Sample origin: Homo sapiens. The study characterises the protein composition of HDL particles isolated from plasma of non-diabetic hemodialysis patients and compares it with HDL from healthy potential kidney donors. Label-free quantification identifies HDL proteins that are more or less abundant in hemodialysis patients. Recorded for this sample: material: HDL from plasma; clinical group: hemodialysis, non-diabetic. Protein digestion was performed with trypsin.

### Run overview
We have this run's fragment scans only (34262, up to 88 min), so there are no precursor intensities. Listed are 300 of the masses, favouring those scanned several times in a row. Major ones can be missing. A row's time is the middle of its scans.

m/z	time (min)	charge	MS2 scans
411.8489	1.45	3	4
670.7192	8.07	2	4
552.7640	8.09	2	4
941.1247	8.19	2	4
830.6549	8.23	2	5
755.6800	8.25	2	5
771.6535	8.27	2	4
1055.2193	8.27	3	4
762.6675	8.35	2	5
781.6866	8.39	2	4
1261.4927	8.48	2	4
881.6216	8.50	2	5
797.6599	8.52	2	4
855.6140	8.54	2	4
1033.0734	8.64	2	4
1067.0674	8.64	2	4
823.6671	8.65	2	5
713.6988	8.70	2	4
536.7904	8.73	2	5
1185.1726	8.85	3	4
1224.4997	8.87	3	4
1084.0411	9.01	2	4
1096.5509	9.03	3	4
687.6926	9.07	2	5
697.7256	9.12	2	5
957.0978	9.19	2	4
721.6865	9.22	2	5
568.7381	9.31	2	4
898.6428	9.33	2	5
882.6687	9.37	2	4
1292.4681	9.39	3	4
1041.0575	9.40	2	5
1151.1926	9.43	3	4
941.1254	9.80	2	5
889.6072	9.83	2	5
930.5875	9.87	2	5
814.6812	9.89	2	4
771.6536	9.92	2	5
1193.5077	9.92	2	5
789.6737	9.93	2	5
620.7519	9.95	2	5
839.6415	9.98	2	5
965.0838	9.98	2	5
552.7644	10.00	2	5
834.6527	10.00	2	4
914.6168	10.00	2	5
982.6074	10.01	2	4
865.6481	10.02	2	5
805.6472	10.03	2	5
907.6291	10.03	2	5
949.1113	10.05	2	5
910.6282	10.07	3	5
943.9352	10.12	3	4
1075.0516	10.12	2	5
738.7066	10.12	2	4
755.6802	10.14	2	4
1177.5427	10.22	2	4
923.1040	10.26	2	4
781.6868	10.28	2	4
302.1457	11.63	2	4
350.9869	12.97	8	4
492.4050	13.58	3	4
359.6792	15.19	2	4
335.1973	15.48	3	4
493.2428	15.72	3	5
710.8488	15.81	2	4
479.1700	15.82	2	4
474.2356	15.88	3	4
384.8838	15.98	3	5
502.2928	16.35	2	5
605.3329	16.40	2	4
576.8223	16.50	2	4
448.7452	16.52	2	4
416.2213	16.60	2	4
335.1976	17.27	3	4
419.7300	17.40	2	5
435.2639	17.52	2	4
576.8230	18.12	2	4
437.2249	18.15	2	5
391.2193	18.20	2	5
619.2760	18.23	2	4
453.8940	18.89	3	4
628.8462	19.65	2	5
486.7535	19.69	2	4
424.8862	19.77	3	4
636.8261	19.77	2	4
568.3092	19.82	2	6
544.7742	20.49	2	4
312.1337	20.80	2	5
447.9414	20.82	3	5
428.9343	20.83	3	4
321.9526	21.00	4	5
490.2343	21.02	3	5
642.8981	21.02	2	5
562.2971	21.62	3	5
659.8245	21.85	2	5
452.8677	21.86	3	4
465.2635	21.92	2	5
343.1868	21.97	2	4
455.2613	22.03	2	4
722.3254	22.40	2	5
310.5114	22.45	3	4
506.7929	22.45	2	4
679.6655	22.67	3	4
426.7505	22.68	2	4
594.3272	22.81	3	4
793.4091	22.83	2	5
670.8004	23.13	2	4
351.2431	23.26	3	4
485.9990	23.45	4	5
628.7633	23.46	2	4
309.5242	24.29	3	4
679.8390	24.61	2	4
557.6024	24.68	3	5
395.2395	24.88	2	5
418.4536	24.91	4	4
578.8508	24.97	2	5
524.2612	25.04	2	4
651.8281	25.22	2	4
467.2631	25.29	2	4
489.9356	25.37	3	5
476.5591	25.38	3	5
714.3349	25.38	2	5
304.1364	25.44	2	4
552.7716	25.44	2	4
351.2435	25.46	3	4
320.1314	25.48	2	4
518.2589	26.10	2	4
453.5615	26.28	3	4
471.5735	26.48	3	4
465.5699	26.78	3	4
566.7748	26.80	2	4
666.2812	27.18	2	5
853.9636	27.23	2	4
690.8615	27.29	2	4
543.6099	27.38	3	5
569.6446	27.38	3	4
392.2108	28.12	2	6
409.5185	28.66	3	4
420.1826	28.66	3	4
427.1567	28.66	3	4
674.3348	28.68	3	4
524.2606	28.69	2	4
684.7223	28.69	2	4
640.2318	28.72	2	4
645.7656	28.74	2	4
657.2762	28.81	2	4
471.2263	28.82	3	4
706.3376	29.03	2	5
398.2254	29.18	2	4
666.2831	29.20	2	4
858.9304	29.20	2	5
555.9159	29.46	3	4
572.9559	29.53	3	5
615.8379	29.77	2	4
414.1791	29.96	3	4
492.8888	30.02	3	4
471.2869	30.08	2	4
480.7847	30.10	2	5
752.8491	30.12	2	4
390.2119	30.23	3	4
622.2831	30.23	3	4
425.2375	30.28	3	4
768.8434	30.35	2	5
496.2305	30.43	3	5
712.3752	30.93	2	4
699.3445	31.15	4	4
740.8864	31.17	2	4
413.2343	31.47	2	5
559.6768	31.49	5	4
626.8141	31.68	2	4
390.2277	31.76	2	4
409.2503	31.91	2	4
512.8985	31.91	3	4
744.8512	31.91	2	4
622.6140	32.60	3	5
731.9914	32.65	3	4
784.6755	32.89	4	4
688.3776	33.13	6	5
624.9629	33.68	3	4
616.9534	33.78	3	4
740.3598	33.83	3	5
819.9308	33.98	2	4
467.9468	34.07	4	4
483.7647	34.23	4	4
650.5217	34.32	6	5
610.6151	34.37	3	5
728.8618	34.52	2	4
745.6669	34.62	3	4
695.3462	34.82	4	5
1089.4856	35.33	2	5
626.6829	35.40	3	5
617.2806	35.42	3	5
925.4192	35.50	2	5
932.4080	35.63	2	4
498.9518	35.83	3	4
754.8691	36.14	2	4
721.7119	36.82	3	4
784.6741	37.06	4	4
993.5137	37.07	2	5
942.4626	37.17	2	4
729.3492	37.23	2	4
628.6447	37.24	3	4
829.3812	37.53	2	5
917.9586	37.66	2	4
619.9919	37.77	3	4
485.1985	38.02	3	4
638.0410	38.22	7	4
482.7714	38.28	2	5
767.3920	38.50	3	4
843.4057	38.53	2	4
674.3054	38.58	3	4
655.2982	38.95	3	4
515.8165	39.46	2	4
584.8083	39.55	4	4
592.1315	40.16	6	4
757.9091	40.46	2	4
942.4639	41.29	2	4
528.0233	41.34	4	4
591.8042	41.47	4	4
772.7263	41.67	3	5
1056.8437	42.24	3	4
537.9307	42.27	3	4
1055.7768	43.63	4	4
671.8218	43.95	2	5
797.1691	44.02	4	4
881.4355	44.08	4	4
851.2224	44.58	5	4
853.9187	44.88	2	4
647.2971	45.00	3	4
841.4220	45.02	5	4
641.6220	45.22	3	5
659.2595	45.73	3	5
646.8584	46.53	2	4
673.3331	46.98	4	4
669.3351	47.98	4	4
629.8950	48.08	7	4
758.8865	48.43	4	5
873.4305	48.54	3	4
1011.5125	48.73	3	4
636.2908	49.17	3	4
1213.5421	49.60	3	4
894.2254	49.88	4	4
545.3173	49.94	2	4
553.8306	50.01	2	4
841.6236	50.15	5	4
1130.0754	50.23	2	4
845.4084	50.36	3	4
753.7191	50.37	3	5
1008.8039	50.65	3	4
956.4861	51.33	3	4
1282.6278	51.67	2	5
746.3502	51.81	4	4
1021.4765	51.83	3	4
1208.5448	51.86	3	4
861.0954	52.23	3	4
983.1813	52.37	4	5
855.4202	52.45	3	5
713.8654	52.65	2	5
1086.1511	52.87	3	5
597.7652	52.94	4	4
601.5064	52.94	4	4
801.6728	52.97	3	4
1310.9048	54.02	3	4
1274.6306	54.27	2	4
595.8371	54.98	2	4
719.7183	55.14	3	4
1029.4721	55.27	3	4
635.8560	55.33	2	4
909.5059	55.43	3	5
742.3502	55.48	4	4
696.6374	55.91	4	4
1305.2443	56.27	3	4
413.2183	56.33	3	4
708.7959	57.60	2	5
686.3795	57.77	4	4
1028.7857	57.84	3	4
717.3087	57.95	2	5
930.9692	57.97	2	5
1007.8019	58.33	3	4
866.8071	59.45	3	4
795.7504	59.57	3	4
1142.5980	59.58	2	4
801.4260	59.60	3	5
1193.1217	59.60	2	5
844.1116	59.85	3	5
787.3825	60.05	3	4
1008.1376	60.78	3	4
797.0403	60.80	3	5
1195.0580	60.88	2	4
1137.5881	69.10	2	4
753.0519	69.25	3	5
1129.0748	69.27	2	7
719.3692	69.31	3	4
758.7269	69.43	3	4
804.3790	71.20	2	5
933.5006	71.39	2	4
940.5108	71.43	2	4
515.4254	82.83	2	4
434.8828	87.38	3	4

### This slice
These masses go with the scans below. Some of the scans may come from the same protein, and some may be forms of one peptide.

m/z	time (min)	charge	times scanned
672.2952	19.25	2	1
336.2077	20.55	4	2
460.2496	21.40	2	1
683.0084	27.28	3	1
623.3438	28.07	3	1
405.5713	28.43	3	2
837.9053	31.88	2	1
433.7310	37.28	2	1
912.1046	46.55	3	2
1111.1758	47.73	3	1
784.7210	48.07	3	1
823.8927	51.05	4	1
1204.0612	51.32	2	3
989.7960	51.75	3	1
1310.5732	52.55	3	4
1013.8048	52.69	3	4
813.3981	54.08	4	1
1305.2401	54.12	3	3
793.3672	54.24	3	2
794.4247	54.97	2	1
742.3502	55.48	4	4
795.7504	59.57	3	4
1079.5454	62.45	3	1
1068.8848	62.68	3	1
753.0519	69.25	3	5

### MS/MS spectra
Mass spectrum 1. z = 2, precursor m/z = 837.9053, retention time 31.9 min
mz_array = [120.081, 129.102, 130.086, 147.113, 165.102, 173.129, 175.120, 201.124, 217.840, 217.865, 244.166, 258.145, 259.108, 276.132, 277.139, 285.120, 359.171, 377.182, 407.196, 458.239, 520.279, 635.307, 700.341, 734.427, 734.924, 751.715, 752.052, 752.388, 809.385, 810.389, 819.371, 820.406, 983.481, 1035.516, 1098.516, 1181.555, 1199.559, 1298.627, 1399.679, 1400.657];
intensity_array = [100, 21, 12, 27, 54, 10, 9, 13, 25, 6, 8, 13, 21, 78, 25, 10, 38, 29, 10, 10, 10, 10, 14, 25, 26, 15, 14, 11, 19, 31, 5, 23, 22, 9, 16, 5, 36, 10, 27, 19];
Top hit: FQTVTDYGKDLMEK
Certainty: 99%
Source protein: Apolipoprotein A-II (APOA2, P02652)
Fragment assignments: 147.113 is y1, 407.196 is y3, 520.279 is y4, 635.307 is y5, 983.481 is y8, 1098.516 is y9, 1199.559 is y10, 1298.627 is y11, 276.132 is b2, 377.182 is b3, 129.102 is y1-H2O, 130.086 is y1-NH3, 258.145 is y2-H2O, 1181.555 is y10-H2O, 259.108 is b2-NH3, 359.171 is b3-H2O, 458.239 is b4-H2O, 173.129 is internal-TV-CO, 201.124 is internal-TV, 120.081 is Imm-F

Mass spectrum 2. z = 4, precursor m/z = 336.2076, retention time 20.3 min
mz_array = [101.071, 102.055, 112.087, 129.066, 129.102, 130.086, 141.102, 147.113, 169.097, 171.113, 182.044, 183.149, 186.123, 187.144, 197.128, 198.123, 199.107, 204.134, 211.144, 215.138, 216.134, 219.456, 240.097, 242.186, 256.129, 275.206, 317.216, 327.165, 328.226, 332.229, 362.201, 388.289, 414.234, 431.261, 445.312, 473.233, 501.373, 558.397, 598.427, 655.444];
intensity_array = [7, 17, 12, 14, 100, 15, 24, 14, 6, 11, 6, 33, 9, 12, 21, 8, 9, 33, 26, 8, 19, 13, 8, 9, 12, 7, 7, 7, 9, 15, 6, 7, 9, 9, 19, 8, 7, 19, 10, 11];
Top hit: SKEQLTPLIK[Carbamidomethyl]K
Certainty: 70%
Source protein: Apolipoprotein A-II (APOA2, P02652), if the peptide is right
Fragment assignments: 147.113 is y1, 332.229 is y2, 445.312 is y3, 558.397 is y4, 655.444 is y5, 328.226 is y5++, 216.134 is b2, 473.233 is b4, 129.102 is y1-H2O, 130.086 is y1-NH3, 198.123 is b2-H2O, 199.107 is b2-NH3, 327.165 is b3-H2O, 101.071 is Imm-Q, 102.055 is Imm-E

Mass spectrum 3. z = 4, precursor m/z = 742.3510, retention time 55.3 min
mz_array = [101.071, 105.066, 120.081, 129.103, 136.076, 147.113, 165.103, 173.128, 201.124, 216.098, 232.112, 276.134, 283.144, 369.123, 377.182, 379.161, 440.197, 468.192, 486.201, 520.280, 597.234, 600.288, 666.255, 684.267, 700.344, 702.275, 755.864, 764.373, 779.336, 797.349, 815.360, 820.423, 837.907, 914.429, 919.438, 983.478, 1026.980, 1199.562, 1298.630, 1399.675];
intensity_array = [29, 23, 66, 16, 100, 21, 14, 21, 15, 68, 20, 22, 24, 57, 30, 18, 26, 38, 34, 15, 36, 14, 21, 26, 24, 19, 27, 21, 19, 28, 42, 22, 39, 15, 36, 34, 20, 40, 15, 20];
Against scan 1, this peptide measures about 1291.58 Da heavier. The peaks in common include that scan's y1, y4, y8, y10 and y11.
Top hit: EPC[Carbamidomethyl]VESLVSQYFQTVTDYGKDLMEK
Certainty: 99%
Source protein: Apolipoprotein A-II (APOA2, P02652)
Fragment assignments: 147.113 is y1, 520.280 is y4, 820.423 is y7, 983.478 is y8, 1199.562 is y10, 600.288 is y10++, 1298.630 is y11, 1399.675 is y12, 700.344 is y12++, 764.373 is y13++, 837.907 is y14++, 919.438 is y15++, 1026.980 is y17++, 486.201 is b4, 702.275 is b6, 815.360 is b7, 914.429 is b8, 129.103 is y1-H2O, 755.864 is y13-NH3++, 369.123 is b3-H2O, 468.192 is b4-H2O, 597.234 is b5-H2O, 684.267 is b6-H2O, 797.349 is b7-H2O, 173.128 is internal-SL-CO, 201.124 is internal-SL, 216.098 is internal-SQ, 276.134 is internal-FQ, 377.182 is internal-FQT, 379.161 is internal-SQY, 101.071 is Imm-Q, 120.081 is Imm-F, 136.076 is Imm-Y

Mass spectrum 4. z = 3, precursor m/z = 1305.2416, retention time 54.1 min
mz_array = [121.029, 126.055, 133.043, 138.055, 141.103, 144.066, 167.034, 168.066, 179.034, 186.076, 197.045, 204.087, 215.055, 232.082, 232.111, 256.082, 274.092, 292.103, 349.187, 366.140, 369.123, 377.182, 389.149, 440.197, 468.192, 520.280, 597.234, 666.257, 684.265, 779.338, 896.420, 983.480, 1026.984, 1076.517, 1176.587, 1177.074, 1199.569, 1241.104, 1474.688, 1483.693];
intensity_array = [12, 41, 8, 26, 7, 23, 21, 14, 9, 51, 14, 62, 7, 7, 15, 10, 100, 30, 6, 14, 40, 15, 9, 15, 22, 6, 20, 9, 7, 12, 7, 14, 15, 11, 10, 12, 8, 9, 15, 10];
Top hit: unassigned

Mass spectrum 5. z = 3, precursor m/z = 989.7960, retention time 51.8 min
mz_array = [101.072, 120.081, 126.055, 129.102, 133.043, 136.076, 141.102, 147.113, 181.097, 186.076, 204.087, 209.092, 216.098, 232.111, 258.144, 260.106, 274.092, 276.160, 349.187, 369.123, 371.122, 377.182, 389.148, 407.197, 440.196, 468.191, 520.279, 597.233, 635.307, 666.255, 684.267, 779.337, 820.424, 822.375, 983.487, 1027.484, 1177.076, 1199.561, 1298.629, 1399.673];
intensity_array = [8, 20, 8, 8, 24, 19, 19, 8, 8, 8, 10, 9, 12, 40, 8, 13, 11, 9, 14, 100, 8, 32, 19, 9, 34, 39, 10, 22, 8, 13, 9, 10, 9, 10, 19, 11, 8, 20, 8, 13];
Top hit: EPC[Carbamidomethyl]VESLVSQ[Deamidated]YFQTVTDYGKDLMEK
Certainty: 50%
Could also be: EPC[Carbamidomethyl]VESLVSQYFQ[Deamidated]TVTDYGKDLMEK - 40%; EPC[Carbamidomethyl]VESLVSQYFQTVTDYGKDLMEK with an M+1 precursor - 5%
Source protein: Apolipoprotein A-II (APOA2, P02652)
Fragment assignments under the best match: 147.113 is y1, 407.197 is y3, 520.279 is y4, 635.307 is y5, 820.424 is y7, 983.487 is y8, 1199.561 is y10, 1298.629 is y11, 1399.673 is y12, 1027.484 is y17++, 1177.076 is y20++, 129.102 is y1-H2O, 258.144 is y2-H2O, 209.092 is b2-H2O, 369.123 is b3-H2O, 468.191 is b4-H2O, 597.233 is b5-H2O, 684.267 is b6-H2O, 232.111 is internal-C[Carbamidomethyl]V-CO, 260.106 is internal-C[Carbamidomethyl]V, 349.187 is internal-YGK, 377.182 is internal-FQT, 389.148 is internal-C[Carbamidomethyl]VE, 101.072 is Imm-Q, 120.081 is Imm-F, 133.043 is Imm-C(cam), 136.076 is Imm-Y

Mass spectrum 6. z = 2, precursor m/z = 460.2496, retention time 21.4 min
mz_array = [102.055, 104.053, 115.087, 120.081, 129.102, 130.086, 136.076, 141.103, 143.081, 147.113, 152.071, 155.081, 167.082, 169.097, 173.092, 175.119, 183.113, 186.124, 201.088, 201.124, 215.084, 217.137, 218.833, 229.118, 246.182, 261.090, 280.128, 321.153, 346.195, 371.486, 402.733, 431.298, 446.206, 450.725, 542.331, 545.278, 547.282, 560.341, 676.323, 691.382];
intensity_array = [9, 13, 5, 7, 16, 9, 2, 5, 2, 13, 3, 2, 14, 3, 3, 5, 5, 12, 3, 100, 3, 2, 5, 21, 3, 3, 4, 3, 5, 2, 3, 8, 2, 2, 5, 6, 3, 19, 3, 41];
Top hit: DLMEK[Carbamidomethyl]VK
Certainty: 75%
Source protein: Apolipoprotein A-II (APOA2, P02652), if the peptide is right
Fragment assignments: 147.113 is y1, 246.182 is y2, 431.298 is y3, 560.341 is y4, 691.382 is y5, 346.195 is y5++, 402.733 is y6++, 229.118 is b2, 129.102 is y1-H2O, 130.086 is y1-NH3, 542.331 is y4-H2O, 201.124 is a2, 261.090 is internal-ME, 446.206 is internal-MEK[Carbamidomethyl], 545.278 is internal-MEK[Carbamidomethyl]V, 102.055 is Imm-E, 104.053 is Imm-M

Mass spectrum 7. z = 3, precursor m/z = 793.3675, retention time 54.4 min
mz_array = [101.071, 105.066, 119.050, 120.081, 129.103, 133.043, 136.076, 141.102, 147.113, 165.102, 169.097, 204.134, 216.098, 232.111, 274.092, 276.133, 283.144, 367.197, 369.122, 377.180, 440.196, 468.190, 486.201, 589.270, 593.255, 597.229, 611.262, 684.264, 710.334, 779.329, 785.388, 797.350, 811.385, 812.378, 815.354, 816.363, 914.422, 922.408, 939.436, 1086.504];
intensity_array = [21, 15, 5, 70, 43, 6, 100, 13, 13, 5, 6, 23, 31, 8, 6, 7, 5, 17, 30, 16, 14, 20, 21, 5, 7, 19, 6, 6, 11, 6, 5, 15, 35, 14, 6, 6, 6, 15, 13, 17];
Relative to scan 3, the neutral mass is about 588.29 Da lighter. Shared peaks include that scan's b4, b7, b8 and y1. Moved by the same mass: scan 3's y10 to 611.262 (y5 here), y11 to 710.334 (y6 here), y12 to 811.385 (y7 here).
Top hit: EPC[Carbamidomethyl]VESLVSQYFQTVT[Formyl]DYGK
Certainty: 90%
Source protein: Apolipoprotein A-II (APOA2, P02652)
Fragment assignments: 147.113 is y1, 204.134 is y2, 367.197 is y3, 611.262 is y5, 710.334 is y6, 811.385 is y7, 939.436 is y8, 1086.504 is y9, 486.201 is b4, 815.354 is b7, 914.422 is b8, 129.103 is y1-H2O, 593.255 is y5-H2O, 922.408 is y8-NH3, 369.122 is b3-H2O, 468.190 is b4-H2O, 597.229 is b5-H2O, 684.264 is b6-H2O, 797.350 is b7-H2O, 216.098 is internal-SQ, 276.133 is internal-FQ, 377.180 is internal-FQT, 101.071 is Imm-Q, 120.081 is Imm-F, 133.043 is Imm-C(cam), 136.076 is Imm-Y

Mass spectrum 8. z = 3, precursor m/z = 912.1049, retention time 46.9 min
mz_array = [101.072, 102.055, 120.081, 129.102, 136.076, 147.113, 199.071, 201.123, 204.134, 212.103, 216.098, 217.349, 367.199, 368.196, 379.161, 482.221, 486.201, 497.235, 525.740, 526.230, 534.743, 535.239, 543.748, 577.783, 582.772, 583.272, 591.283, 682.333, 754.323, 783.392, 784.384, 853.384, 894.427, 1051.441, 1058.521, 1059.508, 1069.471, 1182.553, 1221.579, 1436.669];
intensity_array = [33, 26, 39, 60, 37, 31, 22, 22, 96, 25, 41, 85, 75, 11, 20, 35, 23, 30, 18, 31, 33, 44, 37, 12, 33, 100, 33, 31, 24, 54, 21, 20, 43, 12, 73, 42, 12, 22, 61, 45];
Top hit: QAK[Carbamidomethyl]EPC[Carbamidomethyl]VESLVSQYFQTVTDYGK
Certainty: 40%
Could also be: QAKE[Carbamidomethyl]PC[Carbamidomethyl]VESLVSQYFQTVTDYGK - 25%
The site of the modification is ambiguous.
Source protein: Apolipoprotein A-II (APOA2, P02652), if the peptide is right
Fragment assignments under the best match: 147.113 is y1, 204.134 is y2, 367.199 is y3, 482.221 is y4, 583.272 is y5, 783.392 is y7, 1058.521 is y9, 1221.579 is y10, 1436.669 is y12, 543.748 is b9++, 129.102 is y1-H2O, 894.427 is y8-NH3, 368.196 is b3-NH3, 497.235 is b4-NH3, 754.323 is b6-NH3, 853.384 is b7-NH3, 1069.471 is b9-NH3, 534.743 is b9-H2O++, 535.239 is b9-NH3++, 1182.553 is b10-NH3, 591.283 is b10-H2O++, 101.072 is a1, 201.123 is internal-SL, 216.098 is internal-SQ, 379.161 is internal-SQY, 486.201 is internal-EPC[Carbamidomethyl]V, 526.230 is internal-SQYF, 102.055 is Imm-E, 120.081 is Imm-F, 136.076 is Imm-Y

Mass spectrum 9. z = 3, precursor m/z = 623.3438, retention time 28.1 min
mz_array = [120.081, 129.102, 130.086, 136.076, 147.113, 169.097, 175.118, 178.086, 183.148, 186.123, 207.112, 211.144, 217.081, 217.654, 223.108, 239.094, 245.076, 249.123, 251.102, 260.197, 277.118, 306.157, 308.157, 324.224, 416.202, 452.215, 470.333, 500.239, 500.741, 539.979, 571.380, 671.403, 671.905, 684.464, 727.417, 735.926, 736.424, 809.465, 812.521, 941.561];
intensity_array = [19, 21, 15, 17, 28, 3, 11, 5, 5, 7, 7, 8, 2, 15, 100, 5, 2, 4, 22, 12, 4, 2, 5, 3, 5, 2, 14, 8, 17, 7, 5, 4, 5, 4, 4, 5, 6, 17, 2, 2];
Top hit: SYFEKSK[Carbamidomethyl]EQLTPLIK
Certainty: 35%
Could also be: SYFEK[Carbamidomethyl]SKEQLTPLIK - 35%
The site of the modification is ambiguous.
Source protein: Apolipoprotein A-II (APOA2, P02652), if the peptide is right
Fragment assignments under the best match: 147.113 is y1, 260.197 is y2, 470.333 is y4, 571.380 is y5, 684.464 is y6, 812.521 is y7, 941.561 is y8, 671.403 is y11++, 735.926 is y12++, 809.465 is y13++, 539.979 is y13+++, 251.102 is b2, 129.102 is y1-H2O, 130.086 is y1-NH3, 727.417 is y12-NH3++, 223.108 is a2, 183.148 is internal-PL-CO, 211.144 is internal-PL, 249.123 is internal-FE-CO, 277.118 is internal-FE, 120.081 is Imm-F, 136.076 is Imm-Y, 671.905 is y11++ isotope, 736.424 is y12++ isotope

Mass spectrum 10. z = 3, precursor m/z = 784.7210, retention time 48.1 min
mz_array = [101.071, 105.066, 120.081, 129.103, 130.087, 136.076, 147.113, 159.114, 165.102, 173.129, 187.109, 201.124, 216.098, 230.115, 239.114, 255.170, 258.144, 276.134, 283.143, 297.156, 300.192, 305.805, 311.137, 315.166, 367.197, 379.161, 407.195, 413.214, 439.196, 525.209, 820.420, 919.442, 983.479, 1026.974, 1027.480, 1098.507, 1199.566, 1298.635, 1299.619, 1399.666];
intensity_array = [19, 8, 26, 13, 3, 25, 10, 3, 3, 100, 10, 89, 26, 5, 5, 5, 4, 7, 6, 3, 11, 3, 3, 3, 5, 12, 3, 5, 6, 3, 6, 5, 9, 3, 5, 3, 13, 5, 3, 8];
Compared with scan 3, the neutral mass is about 614.23 Da lighter. Recurring here: that scan's y1, y7, y8, y10, y11, y12, y15++ and y17++. Shifted by that mass: scan 3's b7 to 201.124 (b2 here), b8 to 300.192 (b3 here).
Top hit: SLVSQYFQTVTDYGKDLMEK
Certainty: 99%
Source protein: Apolipoprotein A-II (APOA2, P02652)
Fragment assignments: 147.113 is y1, 407.195 is y3, 820.420 is y7, 983.479 is y8, 1098.507 is y9, 1199.566 is y10, 1298.635 is y11, 1399.666 is y12, 919.442 is y15++, 1026.974 is y17++, 201.124 is b2, 300.192 is b3, 129.103 is y1-H2O, 130.087 is y1-NH3, 258.144 is y2-H2O, 173.129 is a2, 159.114 is internal-VS-CO, 187.109 is internal-VS, 216.098 is internal-SQ, 230.115 is internal-QT, 276.134 is internal-FQ, 283.143 is internal-YF-CO, 297.156 is internal-VSQ-H2O, 311.137 is internal-YF, 315.166 is internal-VSQ, 379.161 is internal-SQY, 439.196 is internal-QYF, 101.071 is Imm-Q, 120.081 is Imm-F, 136.076 is Imm-Y, 1027.480 is y17++ isotope

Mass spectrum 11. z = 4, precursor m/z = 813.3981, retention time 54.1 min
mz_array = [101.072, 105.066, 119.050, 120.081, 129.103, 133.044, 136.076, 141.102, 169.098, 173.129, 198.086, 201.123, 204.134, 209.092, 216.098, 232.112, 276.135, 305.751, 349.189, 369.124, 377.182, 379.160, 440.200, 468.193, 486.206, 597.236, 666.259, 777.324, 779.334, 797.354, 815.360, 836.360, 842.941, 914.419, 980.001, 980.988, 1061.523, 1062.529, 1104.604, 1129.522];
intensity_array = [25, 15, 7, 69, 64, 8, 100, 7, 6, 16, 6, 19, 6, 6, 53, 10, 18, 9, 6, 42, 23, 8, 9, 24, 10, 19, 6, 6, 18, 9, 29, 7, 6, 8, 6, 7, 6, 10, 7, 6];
Top hit: EPC[Carbamidomethyl]VESLVSQYFQTVTDYGKDLMEK[Carbamidomethyl]VK
Certainty: 10%
Could also be: EPC[Carbamidomethyl]VESLVSQYFQTVTDYGK[Carbamidomethyl]DLMEKVK - 10%; EPC[Carbamidomethyl]VESLVSQYFQTVTDYGKDLME[Carbamidomethyl]KVK - 5%; EPC[Carbamidomethyl]VESLVSQYFQTVTDYGKDLM[Carbamidomethyl]EKVK - 5%
The site of the modification is ambiguous.
Source protein: Apolipoprotein A-II (APOA2, P02652), if the peptide is right
Fragment assignments under the best match: 1104.604 is y9, 980.001 is y16++, 1061.523 is y17++, 486.206 is b4, 815.360 is b7, 914.419 is b8, 1129.522 is b10, 129.103 is y1-H2O, 209.092 is b2-H2O, 369.124 is b3-H2O, 468.193 is b4-H2O, 597.236 is b5-H2O, 797.354 is b7-H2O, 173.129 is internal-SL-CO, 198.086 is internal-SQ-H2O, 201.123 is internal-SL, 216.098 is internal-SQ, 276.135 is internal-FQ, 349.189 is internal-YGK, 377.182 is internal-FQT, 379.160 is internal-SQY, 101.072 is Imm-Q, 120.081 is Imm-F, 133.044 is Imm-C(cam), 136.076 is Imm-Y

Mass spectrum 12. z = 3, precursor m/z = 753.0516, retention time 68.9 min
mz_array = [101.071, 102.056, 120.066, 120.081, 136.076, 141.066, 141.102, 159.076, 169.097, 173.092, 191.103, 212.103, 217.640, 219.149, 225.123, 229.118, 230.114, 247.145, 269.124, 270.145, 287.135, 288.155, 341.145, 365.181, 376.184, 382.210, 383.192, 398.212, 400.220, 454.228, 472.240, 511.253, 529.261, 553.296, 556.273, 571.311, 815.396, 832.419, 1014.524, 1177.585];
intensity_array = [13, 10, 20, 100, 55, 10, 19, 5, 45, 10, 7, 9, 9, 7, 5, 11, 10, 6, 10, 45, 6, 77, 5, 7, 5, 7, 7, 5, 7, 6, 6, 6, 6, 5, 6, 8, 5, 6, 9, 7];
Top hit: AGTELVNFLSYFVELGTQPAT
Certainty: 90%
Source protein: Apolipoprotein A-II (APOA2, P02652)
Fragment assignments: 120.066 is y1, 191.103 is y2, 288.155 is y3, 230.114 is b3, 472.240 is b5, 571.311 is b6, 832.419 is b8, 102.056 is y1-H2O, 173.092 is y2-H2O, 270.145 is y3-H2O, 556.273 is y6-H2O, 212.103 is b3-H2O, 341.145 is b4-H2O, 454.228 is b5-H2O, 553.296 is b6-H2O, 815.396 is b8-NH3, 1014.524 is b10-H2O, 1177.585 is b11-H2O, 101.071 is a2, 141.066 is internal-GT-H2O, 141.102 is internal-PA-CO, 159.076 is internal-GT, 169.097 is internal-PA, 219.149 is internal-FV-CO, 229.118 is internal-VE, 247.145 is internal-FV, 269.124 is internal-GTQ-H2O, 287.135 is internal-GTQ, 376.184 is internal-FVE, 400.220 is internal-LGTQ, 511.253 is internal-FLSY, 120.081 is Imm-F, 136.076 is Imm-Y

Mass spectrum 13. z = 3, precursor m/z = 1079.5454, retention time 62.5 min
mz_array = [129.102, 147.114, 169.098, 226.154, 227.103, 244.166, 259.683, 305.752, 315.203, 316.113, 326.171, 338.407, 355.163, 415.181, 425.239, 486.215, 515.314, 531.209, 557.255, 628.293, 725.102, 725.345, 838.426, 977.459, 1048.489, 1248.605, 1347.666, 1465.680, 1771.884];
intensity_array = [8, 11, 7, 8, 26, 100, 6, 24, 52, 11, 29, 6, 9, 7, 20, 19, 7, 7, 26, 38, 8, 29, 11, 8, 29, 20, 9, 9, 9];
Top hit: ADEVAAAPEQIAADIPEVVVSLAW[Dioxidation]DESLAPK
Certainty: 85%
Source protein: Neutrophil defensin 3 (DEFA3, P59666) (or a close relative)
Fragment assignments: 147.114 is y1, 244.166 is y2, 315.203 is y3, 515.314 is y5, 977.459 is y8, 1048.489 is y9, 1248.605 is y11, 1347.666 is y12, 1771.884 is y16, 316.113 is b3, 415.181 is b4, 486.215 is b5, 557.255 is b6, 628.293 is b7, 725.345 is b8, 129.102 is y1-H2O, 226.154 is y2-H2O, 169.098 is internal-AP, 227.103 is internal-PE, 326.171 is internal-DIP, 425.239 is internal-PEVV

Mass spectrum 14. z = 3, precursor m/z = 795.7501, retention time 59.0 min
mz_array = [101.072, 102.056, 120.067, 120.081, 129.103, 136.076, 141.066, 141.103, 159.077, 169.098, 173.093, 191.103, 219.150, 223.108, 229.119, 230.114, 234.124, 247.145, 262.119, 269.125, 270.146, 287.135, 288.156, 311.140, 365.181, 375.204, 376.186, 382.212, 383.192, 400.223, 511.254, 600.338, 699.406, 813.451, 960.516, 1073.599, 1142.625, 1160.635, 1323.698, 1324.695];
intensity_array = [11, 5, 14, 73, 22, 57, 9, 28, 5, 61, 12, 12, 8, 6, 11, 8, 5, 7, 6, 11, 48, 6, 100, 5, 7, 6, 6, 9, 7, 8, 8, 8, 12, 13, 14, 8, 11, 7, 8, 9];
Compared with scan 12, this peptide measures about 128.10 Da heavier. Recurring here: scan 12's y1, y2 and y3. Shifted by that mass: that scan's b5 to 600.338 (b6 here), b6 to 699.406 (b7 here), b8 to 960.516 (b9 here).
Top hit: KAGTELVNFLSYFVELGTQPAT
Certainty: 90%
Source protein: Apolipoprotein A-II (APOA2, P02652)
Fragment assignments: 120.067 is y1, 191.103 is y2, 288.156 is y3, 600.338 is b6, 699.406 is b7, 813.451 is b8, 960.516 is b9, 1073.599 is b10, 1160.635 is b11, 1323.698 is b12, 102.056 is y1-H2O, 173.093 is y2-H2O, 270.146 is y3-H2O, 1142.625 is b11-H2O, 141.066 is internal-GT-H2O, 141.103 is internal-PA-CO, 159.077 is internal-GT, 169.098 is internal-PA, 219.150 is internal-FV-CO, 229.119 is internal-VE, 230.114 is internal-TQ, 234.124 is internal-NF-CO, 247.145 is internal-FV, 262.119 is internal-NF, 269.125 is internal-GTQ-H2O, 287.135 is internal-GTQ, 311.140 is internal-YF, 375.204 is internal-NFL, 376.186 is internal-FVE, 400.223 is internal-LGTQ, 511.254 is internal-FLSY, 101.072 is Imm-Q, 120.081 is Imm-F, 136.076 is Imm-Y, 1324.695 is b12 isotope

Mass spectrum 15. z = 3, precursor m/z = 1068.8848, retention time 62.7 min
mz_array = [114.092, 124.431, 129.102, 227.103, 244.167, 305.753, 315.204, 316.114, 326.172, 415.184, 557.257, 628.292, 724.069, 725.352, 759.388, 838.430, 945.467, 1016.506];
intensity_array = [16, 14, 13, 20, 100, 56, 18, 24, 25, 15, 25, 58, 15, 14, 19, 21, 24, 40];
Relative to scan 13, this peptide measures about 31.98 Da lighter. Shared peaks include that scan's b3, b4, b6, b7, b8, y2 and y3. Moved by the same mass: that scan's y8 to 945.467, y9 to 1016.506.
Top hit: ADEVAAAPEQIAADIPEVVVSLAWDESLAPK
Certainty: 90%
Source protein: Neutrophil defensin 3 (DEFA3, P59666) (or a close relative)
Fragment assignments: 244.167 is y2, 315.204 is y3, 759.388 is y7, 945.467 is y8, 1016.506 is y9, 316.114 is b3, 415.184 is b4, 557.257 is b6, 628.292 is b7, 725.352 is b8, 129.102 is y1-H2O, 227.103 is internal-PE, 326.172 is internal-DIP

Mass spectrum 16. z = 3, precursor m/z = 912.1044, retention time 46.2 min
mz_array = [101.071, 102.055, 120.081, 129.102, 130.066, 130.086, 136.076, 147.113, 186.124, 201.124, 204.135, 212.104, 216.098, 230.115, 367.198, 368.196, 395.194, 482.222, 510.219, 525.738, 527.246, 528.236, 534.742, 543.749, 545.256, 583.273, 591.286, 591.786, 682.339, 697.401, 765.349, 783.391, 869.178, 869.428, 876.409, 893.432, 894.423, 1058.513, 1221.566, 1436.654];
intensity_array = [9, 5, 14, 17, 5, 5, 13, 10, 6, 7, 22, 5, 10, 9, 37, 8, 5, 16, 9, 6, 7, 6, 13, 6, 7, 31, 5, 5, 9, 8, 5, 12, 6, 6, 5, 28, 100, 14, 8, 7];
Top hit: [Carbamidomethyl]-QAKEPC[Carbamidomethyl]VESLVSQYFQTVTDYGK
Certainty: 45%
Could also be: QAK[Carbamidomethyl]EPC[Carbamidomethyl]VESLVSQYFQTVTDYGK - 15%; QAKEPC[Carbamidomethyl]VE[Carbamidomethyl]SLVSQYFQTVTDYGK - 5%; QAKE[Carbamidomethyl]PC[Carbamidomethyl]VESLVSQYFQTVTDYGK - 5%
The site of the modification is ambiguous.
Source protein: Apolipoprotein A-II (APOA2, P02652), if the peptide is right
Fragment assignments under the best match: 147.113 is y1, 204.135 is y2, 367.198 is y3, 482.222 is y4, 583.273 is y5, 682.339 is y6, 783.391 is y7, 1058.513 is y9, 1221.566 is y10, 1436.654 is y12, 543.749 is b9++, 129.102 is y1-H2O, 130.086 is y1-NH3, 186.124 is y2-H2O, 893.432 is y8-H2O, 894.423 is y8-NH3, 368.196 is b3-NH3, 534.742 is b9-H2O++, 591.286 is b10-H2O++, 591.786 is b10-NH3++, 201.124 is internal-SL, 212.104 is internal-QT-H2O, 216.098 is internal-SQ, 230.115 is internal-QT, 101.071 is Imm-Q, 102.055 is Imm-E, 120.081 is Imm-F, 136.076 is Imm-Y

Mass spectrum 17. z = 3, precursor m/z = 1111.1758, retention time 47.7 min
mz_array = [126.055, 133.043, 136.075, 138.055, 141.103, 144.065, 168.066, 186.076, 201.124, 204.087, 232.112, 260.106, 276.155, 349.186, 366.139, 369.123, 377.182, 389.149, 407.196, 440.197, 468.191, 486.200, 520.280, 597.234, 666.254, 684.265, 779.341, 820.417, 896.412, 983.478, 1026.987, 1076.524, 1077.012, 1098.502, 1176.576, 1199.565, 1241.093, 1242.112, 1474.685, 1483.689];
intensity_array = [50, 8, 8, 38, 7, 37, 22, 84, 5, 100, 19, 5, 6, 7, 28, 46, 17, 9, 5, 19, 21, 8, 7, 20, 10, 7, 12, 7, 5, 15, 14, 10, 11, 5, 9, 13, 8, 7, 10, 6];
Top hit: EPC[Carbamidomethyl]VESLVSQYFQTVTDYGKDLMEK + O-linked sugar of composition HexNAc1Hex1 (+365.132 Da) (site open)
Certainty: 90%
Source protein: Apolipoprotein A-II (APOA2, P02652)
Fragment assignments: 276.155 is y2, 407.196 is y3, 520.280 is y4, 820.417 is y7, 983.478 is y8, 1098.502 is y9, 1199.565 is y10, 1026.987 is y17++, 1076.524 is y18++, 1176.576 is y20++, 1241.093 is y21++, 486.200 is b4, 369.123 is b3-H2O, 468.191 is b4-H2O, 597.234 is b5-H2O, 684.265 is b6-H2O, 896.412 is b8-H2O, 138.055 is oxonium HexNAc fragment, 144.065 is oxonium HexNAc fragment, 168.066 is oxonium HexNAc-2H2O, 186.076 is oxonium HexNAc-H2O, 204.087 is oxonium HexNAc, 366.139 is oxonium HexHexNAc, 1483.689 is Y0++, 201.124 is internal-SL, 232.112 is internal-C[Carbamidomethyl]V-CO, 260.106 is internal-C[Carbamidomethyl]V, 349.186 is internal-YGK, 377.182 is internal-FQT, 389.149 is internal-C[Carbamidomethyl]VE, 133.043 is Imm-C(cam), 136.075 is Imm-Y

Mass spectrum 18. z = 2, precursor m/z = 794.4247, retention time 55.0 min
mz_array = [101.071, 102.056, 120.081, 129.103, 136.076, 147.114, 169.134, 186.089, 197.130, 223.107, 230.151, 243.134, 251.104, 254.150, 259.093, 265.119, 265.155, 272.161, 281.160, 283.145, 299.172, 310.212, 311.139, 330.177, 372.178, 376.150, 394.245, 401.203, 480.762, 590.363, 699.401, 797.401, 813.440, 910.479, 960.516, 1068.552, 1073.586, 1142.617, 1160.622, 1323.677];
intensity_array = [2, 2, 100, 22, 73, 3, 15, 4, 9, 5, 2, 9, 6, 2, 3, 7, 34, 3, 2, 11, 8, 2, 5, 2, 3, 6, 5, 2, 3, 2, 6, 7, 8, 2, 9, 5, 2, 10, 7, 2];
Relative to scan 14, the neutral mass is about 797.39 Da lighter. Recurring here: scan 14's b7, b8, b9, b10, b11 and b12.
Top hit: KAGTELVNFLSYFV
Certainty: 90%
Source protein: Apolipoprotein A-II (APOA2, P02652)
Fragment assignments: 265.155 is y2, 699.401 is b7, 813.440 is b8, 960.516 is b9, 480.762 is b9++, 1073.586 is b10, 1160.622 is b11, 1323.677 is b12, 1142.617 is b11-H2O, 223.107 is internal-SY-CO, 243.134 is internal-EL, 251.104 is internal-SY, 283.145 is internal-YF-CO, 311.139 is internal-YF, 401.203 is internal-GTEL, 102.056 is Imm-E, 120.081 is Imm-F, 136.076 is Imm-Y

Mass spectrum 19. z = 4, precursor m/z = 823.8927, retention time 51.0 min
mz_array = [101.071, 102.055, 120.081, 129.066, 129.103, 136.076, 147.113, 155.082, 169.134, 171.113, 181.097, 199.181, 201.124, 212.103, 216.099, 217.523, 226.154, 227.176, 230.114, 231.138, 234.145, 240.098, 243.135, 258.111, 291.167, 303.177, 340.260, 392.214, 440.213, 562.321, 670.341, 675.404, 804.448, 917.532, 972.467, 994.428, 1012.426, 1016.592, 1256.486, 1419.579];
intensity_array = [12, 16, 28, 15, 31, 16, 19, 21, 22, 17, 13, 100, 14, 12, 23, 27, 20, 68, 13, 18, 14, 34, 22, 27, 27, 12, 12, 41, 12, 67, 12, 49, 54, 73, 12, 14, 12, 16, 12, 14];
Top hit: Q[Ammonia-loss]AKEPC[Carbamidomethyl]VESLVSQYFQTVTDYGKDLM[Oxidation]EK
Certainty: 25%
Source protein: Apolipoprotein A-II (APOA2, P02652), if the peptide is right
Fragment assignments: 147.113 is y1, 212.103 is y3++, 440.213 is b4, 1012.426 is b9, 129.103 is y1-H2O, 994.428 is b9-H2O, 155.082 is a2, 101.071 is Imm-Q, 102.055 is Imm-E, 120.081 is Imm-F, 136.076 is Imm-Y

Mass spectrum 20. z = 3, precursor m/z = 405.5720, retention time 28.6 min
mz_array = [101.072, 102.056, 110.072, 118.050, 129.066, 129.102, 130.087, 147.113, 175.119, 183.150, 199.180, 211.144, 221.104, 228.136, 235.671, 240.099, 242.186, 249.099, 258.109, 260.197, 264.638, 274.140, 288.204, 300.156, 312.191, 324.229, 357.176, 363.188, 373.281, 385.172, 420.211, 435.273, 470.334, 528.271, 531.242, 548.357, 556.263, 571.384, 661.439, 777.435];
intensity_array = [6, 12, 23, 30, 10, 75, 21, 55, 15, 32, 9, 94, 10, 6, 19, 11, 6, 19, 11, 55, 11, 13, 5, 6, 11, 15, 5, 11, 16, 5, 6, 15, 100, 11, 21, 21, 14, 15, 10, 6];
Top hit: SK[Carboxymethyl]EQLTPLIK
Certainty: 70%
Source protein: Apolipoprotein A-II (APOA2, P02652), if the peptide is right
Fragment assignments: 147.113 is y1, 260.197 is y2, 373.281 is y3, 470.334 is y4, 235.671 is y4++, 571.384 is y5, 274.140 is b2, 531.242 is b4, 129.102 is y1-H2O, 130.087 is y1-NH3, 242.186 is y2-H2O, 385.172 is b3-H2O, 312.191 is internal-LTP, 324.229 is internal-PLI, 101.072 is Imm-Q, 102.056 is Imm-E

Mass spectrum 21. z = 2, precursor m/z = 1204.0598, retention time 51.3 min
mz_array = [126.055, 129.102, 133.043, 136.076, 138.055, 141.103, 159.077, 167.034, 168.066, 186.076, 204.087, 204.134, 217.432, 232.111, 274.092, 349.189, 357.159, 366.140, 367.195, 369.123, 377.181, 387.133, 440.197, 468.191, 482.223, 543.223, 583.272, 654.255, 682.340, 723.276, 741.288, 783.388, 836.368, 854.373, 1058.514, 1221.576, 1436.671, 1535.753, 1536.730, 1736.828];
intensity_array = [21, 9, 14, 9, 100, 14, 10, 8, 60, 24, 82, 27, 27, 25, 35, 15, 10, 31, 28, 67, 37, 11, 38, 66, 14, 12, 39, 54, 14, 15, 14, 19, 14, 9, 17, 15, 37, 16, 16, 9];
Top hit: EPC[Carbamidomethyl]VE[Carbamidomethyl]SLVSQYFQTVTDYGK
Certainty: 70%
Source protein: Apolipoprotein A-II (APOA2, P02652), if the peptide is right
Fragment assignments: 204.134 is y2, 367.195 is y3, 482.223 is y4, 583.272 is y5, 682.340 is y6, 783.388 is y7, 1058.514 is y9, 1221.576 is y10, 1436.671 is y12, 387.133 is b3, 129.102 is y1-H2O, 349.189 is y3-H2O, 369.123 is b3-H2O, 468.191 is b4-H2O, 654.255 is b5-H2O, 741.288 is b6-H2O, 854.373 is b7-H2O, 357.159 is internal-PC[Carbamidomethyl]V, 377.181 is internal-FQT, 543.223 is internal-PC[Carbamidomethyl]VE[Carbamidomethyl], 133.043 is Imm-C(cam), 136.076 is Imm-Y

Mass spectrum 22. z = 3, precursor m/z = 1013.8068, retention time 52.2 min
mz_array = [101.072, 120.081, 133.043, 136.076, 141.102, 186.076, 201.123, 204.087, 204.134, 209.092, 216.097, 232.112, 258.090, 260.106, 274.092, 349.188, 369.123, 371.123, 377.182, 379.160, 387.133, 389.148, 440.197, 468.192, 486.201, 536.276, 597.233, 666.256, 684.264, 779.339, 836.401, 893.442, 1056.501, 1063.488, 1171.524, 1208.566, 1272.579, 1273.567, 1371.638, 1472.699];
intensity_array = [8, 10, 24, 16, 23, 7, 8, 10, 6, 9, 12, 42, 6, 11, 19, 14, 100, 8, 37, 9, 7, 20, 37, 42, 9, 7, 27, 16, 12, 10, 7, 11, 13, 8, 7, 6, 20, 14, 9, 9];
Top hit: EPC[Carbamidomethyl]VESLVSQYFQTVTDYGK[Carbamidomethyl]DLM[Oxidation]EK
Certainty: 25%
Could also be: EPC[Carbamidomethyl]VESLVSQYFQTVTDYGKD[Carbamidomethyl]LM[Oxidation]EK - 10%
The site of the modification is ambiguous.
Source protein: Apolipoprotein A-II (APOA2, P02652), if the peptide is right
Fragment assignments under the best match: 536.276 is y4, 893.442 is y7, 1056.501 is y8, 1171.524 is y9, 1272.579 is y10, 1371.638 is y11, 1472.699 is y12, 1063.488 is y17++, 387.133 is b3, 486.201 is b4, 209.092 is b2-H2O, 369.123 is b3-H2O, 468.192 is b4-H2O, 597.233 is b5-H2O, 684.264 is b6-H2O, 201.123 is internal-SL, 216.097 is internal-SQ, 232.112 is internal-C[Carbamidomethyl]V-CO, 258.090 is internal-PC[Carbamidomethyl], 260.106 is internal-C[Carbamidomethyl]V, 377.182 is internal-FQT, 379.160 is internal-SQY, 389.148 is internal-C[Carbamidomethyl]VE, 101.072 is Imm-Q, 120.081 is Imm-F, 133.043 is Imm-C(cam), 136.076 is Imm-Y

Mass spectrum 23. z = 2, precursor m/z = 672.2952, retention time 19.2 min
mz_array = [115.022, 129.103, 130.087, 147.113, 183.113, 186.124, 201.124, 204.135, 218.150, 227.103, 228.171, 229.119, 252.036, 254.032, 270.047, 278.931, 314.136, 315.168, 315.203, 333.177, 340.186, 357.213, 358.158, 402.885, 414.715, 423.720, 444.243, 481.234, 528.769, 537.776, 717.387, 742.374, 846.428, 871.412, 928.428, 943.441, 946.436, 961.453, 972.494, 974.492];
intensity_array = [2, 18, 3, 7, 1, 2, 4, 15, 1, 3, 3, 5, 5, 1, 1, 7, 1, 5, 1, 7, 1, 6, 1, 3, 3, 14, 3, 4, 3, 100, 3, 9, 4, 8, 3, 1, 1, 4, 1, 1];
Top hit: no reliable match

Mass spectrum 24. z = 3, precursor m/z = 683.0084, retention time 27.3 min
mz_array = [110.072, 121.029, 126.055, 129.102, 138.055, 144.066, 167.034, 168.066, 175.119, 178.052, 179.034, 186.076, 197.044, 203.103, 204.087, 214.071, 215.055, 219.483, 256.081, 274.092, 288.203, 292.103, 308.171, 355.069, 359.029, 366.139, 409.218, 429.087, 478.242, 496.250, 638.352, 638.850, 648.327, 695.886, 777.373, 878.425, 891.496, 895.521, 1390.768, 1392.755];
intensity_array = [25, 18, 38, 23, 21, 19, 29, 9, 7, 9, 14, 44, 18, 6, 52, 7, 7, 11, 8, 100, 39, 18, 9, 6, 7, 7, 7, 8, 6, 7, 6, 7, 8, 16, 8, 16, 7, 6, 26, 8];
Top hit: GIHTSPLGKPSLSP plus O-linked sugar of composition HexNAc1Hex1NeuAc1 (+656.228 Da), site not determined
Certainty: 90%
Source protein: Isoform 2 of Fibrinogen alpha chain (FGA, P02671-2)
Fragment assignments: 203.103 is y2, 895.521 is y9, 308.171 is b3, 409.218 is b4, 496.250 is b5, 891.496 is b9, 638.352 is b13++, 478.242 is b5-H2O, 138.055 is oxonium HexNAc fragment, 144.066 is oxonium HexNAc fragment, 168.066 is oxonium HexNAc-2H2O, 186.076 is oxonium HexNAc-H2O, 204.087 is oxonium HexNAc, 274.092 is oxonium NeuAc-H2O, 292.103 is oxonium NeuAc, 366.139 is oxonium HexHexNAc, 695.886 is Y0++, 1390.768 is Y0, 110.072 is Imm-H, 638.850 is b13++ isotope

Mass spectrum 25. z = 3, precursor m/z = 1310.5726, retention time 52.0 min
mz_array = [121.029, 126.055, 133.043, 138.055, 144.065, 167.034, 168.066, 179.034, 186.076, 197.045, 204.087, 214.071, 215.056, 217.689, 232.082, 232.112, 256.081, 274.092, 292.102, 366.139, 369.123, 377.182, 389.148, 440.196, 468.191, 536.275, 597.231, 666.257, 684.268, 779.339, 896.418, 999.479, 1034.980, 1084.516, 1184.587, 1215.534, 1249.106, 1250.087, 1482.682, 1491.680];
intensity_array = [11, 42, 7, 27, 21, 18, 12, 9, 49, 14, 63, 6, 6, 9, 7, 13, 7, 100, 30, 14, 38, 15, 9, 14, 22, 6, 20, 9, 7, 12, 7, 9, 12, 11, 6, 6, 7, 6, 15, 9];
Top hit: no reliable match

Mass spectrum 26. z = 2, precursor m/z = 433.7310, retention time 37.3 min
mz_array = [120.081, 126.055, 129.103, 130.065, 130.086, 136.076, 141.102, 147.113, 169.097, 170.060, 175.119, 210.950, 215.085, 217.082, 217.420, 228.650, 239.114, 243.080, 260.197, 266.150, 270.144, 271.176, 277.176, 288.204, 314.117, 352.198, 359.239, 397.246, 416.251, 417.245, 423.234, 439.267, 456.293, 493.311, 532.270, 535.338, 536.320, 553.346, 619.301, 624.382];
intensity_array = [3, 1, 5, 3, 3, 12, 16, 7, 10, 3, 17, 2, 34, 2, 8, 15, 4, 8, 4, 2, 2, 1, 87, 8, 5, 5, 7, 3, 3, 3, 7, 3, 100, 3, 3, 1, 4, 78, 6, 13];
Top hit: C[Pyro-carbamidomethyl]VAPPALR
Certainty: 75%
Source protein: Platelet glycoprotein Ib beta chain (GP1BB, P13224), if the peptide is right
Fragment assignments: 175.119 is y1, 288.204 is y2, 359.239 is y3, 456.293 is y4, 228.650 is y4++, 553.346 is y5, 277.176 is y5++, 624.382 is y6, 243.080 is b2, 314.117 is b3, 271.176 is y2-NH3, 439.267 is y4-NH3, 536.320 is y5-NH3, 215.085 is a2, 141.102 is internal-AP-CO, 169.097 is internal-AP, 266.150 is internal-APP

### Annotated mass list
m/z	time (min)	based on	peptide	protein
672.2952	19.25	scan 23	unlabelled	-
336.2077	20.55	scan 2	SKEQLTPLIK[Carbamidomethyl]K (uncertain)	APOA2, if the peptide is right
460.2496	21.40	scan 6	DLMEK[Carbamidomethyl]VK (uncertain)	APOA2, if the peptide is right
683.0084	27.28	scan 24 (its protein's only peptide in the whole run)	GIHTSPLGKPSLSP and O-linked sugar of composition HexNAc1Hex1NeuAc1 (+656.228 Da), position not fixed by the fragments	FGA (rests on one peptide)
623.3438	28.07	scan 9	SYFEKSK[Carbamidomethyl]EQLTPLIK (only a guess)	APOA2, if the peptide is right
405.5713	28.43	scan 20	SK[Carboxymethyl]EQLTPLIK (uncertain)	APOA2, if the peptide is right
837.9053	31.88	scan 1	FQTVTDYGKDLMEK	APOA2
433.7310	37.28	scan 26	C[Pyro-carbamidomethyl]VAPPALR (uncertain)	GP1BB, if the peptide is right
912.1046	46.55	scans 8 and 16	[Carbamidomethyl]-QAKEPC[Carbamidomethyl]VESLVSQYFQTVTDYGK (only a guess)	APOA2, if the peptide is right
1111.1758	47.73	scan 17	EPC[Carbamidomethyl]VESLVSQYFQTVTDYGKDLMEK plus O-linked sugar of composition HexNAc1Hex1 (+365.132 Da), site not determined	APOA2
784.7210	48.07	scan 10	SLVSQYFQTVTDYGKDLMEK	APOA2
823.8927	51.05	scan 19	Q[Ammonia-loss]AKEPC[Carbamidomethyl]VESLVSQYFQTVTDYGKDLM[Oxidation]EK (only a guess)	APOA2, if the peptide is right
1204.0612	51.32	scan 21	EPC[Carbamidomethyl]VE[Carbamidomethyl]SLVSQYFQTVTDYGK (uncertain)	APOA2, if the peptide is right
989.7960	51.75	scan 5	EPC[Carbamidomethyl]VESLVSQ[Deamidated]YFQTVTDYGKDLMEK (modification uncertain)	APOA2
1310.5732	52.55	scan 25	unlabelled	-
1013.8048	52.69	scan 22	EPC[Carbamidomethyl]VESLVSQYFQTVTDYGK[Carbamidomethyl]DLM[Oxidation]EK (only a guess)	APOA2, if the peptide is right
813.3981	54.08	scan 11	EPC[Carbamidomethyl]VESLVSQYFQTVTDYGKDLMEK[Carbamidomethyl]VK (only a guess)	APOA2, if the peptide is right
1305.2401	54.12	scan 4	unlabelled	-
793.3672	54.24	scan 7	EPC[Carbamidomethyl]VESLVSQYFQTVT[Formyl]DYGK	APOA2
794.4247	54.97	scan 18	KAGTELVNFLSYFV	APOA2
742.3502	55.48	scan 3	EPC[Carbamidomethyl]VESLVSQYFQTVTDYGKDLMEK	APOA2
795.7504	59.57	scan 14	KAGTELVNFLSYFVELGTQPAT	APOA2
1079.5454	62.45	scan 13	ADEVAAAPEQIAADIPEVVVSLAW[Dioxidation]DESLAPK	DEFA3 (or a close relative)
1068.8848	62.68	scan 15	ADEVAAAPEQIAADIPEVVVSLAWDESLAPK	DEFA3 (or a close relative)
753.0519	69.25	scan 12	AGTELVNFLSYFVELGTQPAT	APOA2

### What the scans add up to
- Scans 1, 3, 5, 7, 10, 12, 14, 17 and 18: 7 peptides of Apolipoprotein A-II (APOA2, P02652). These scans cover residues 27-51 and 78-99 of its 100 residues. Scans 2, 6, 8, 9, 11, 16, 19, 20, 21 and 22 may belong here too.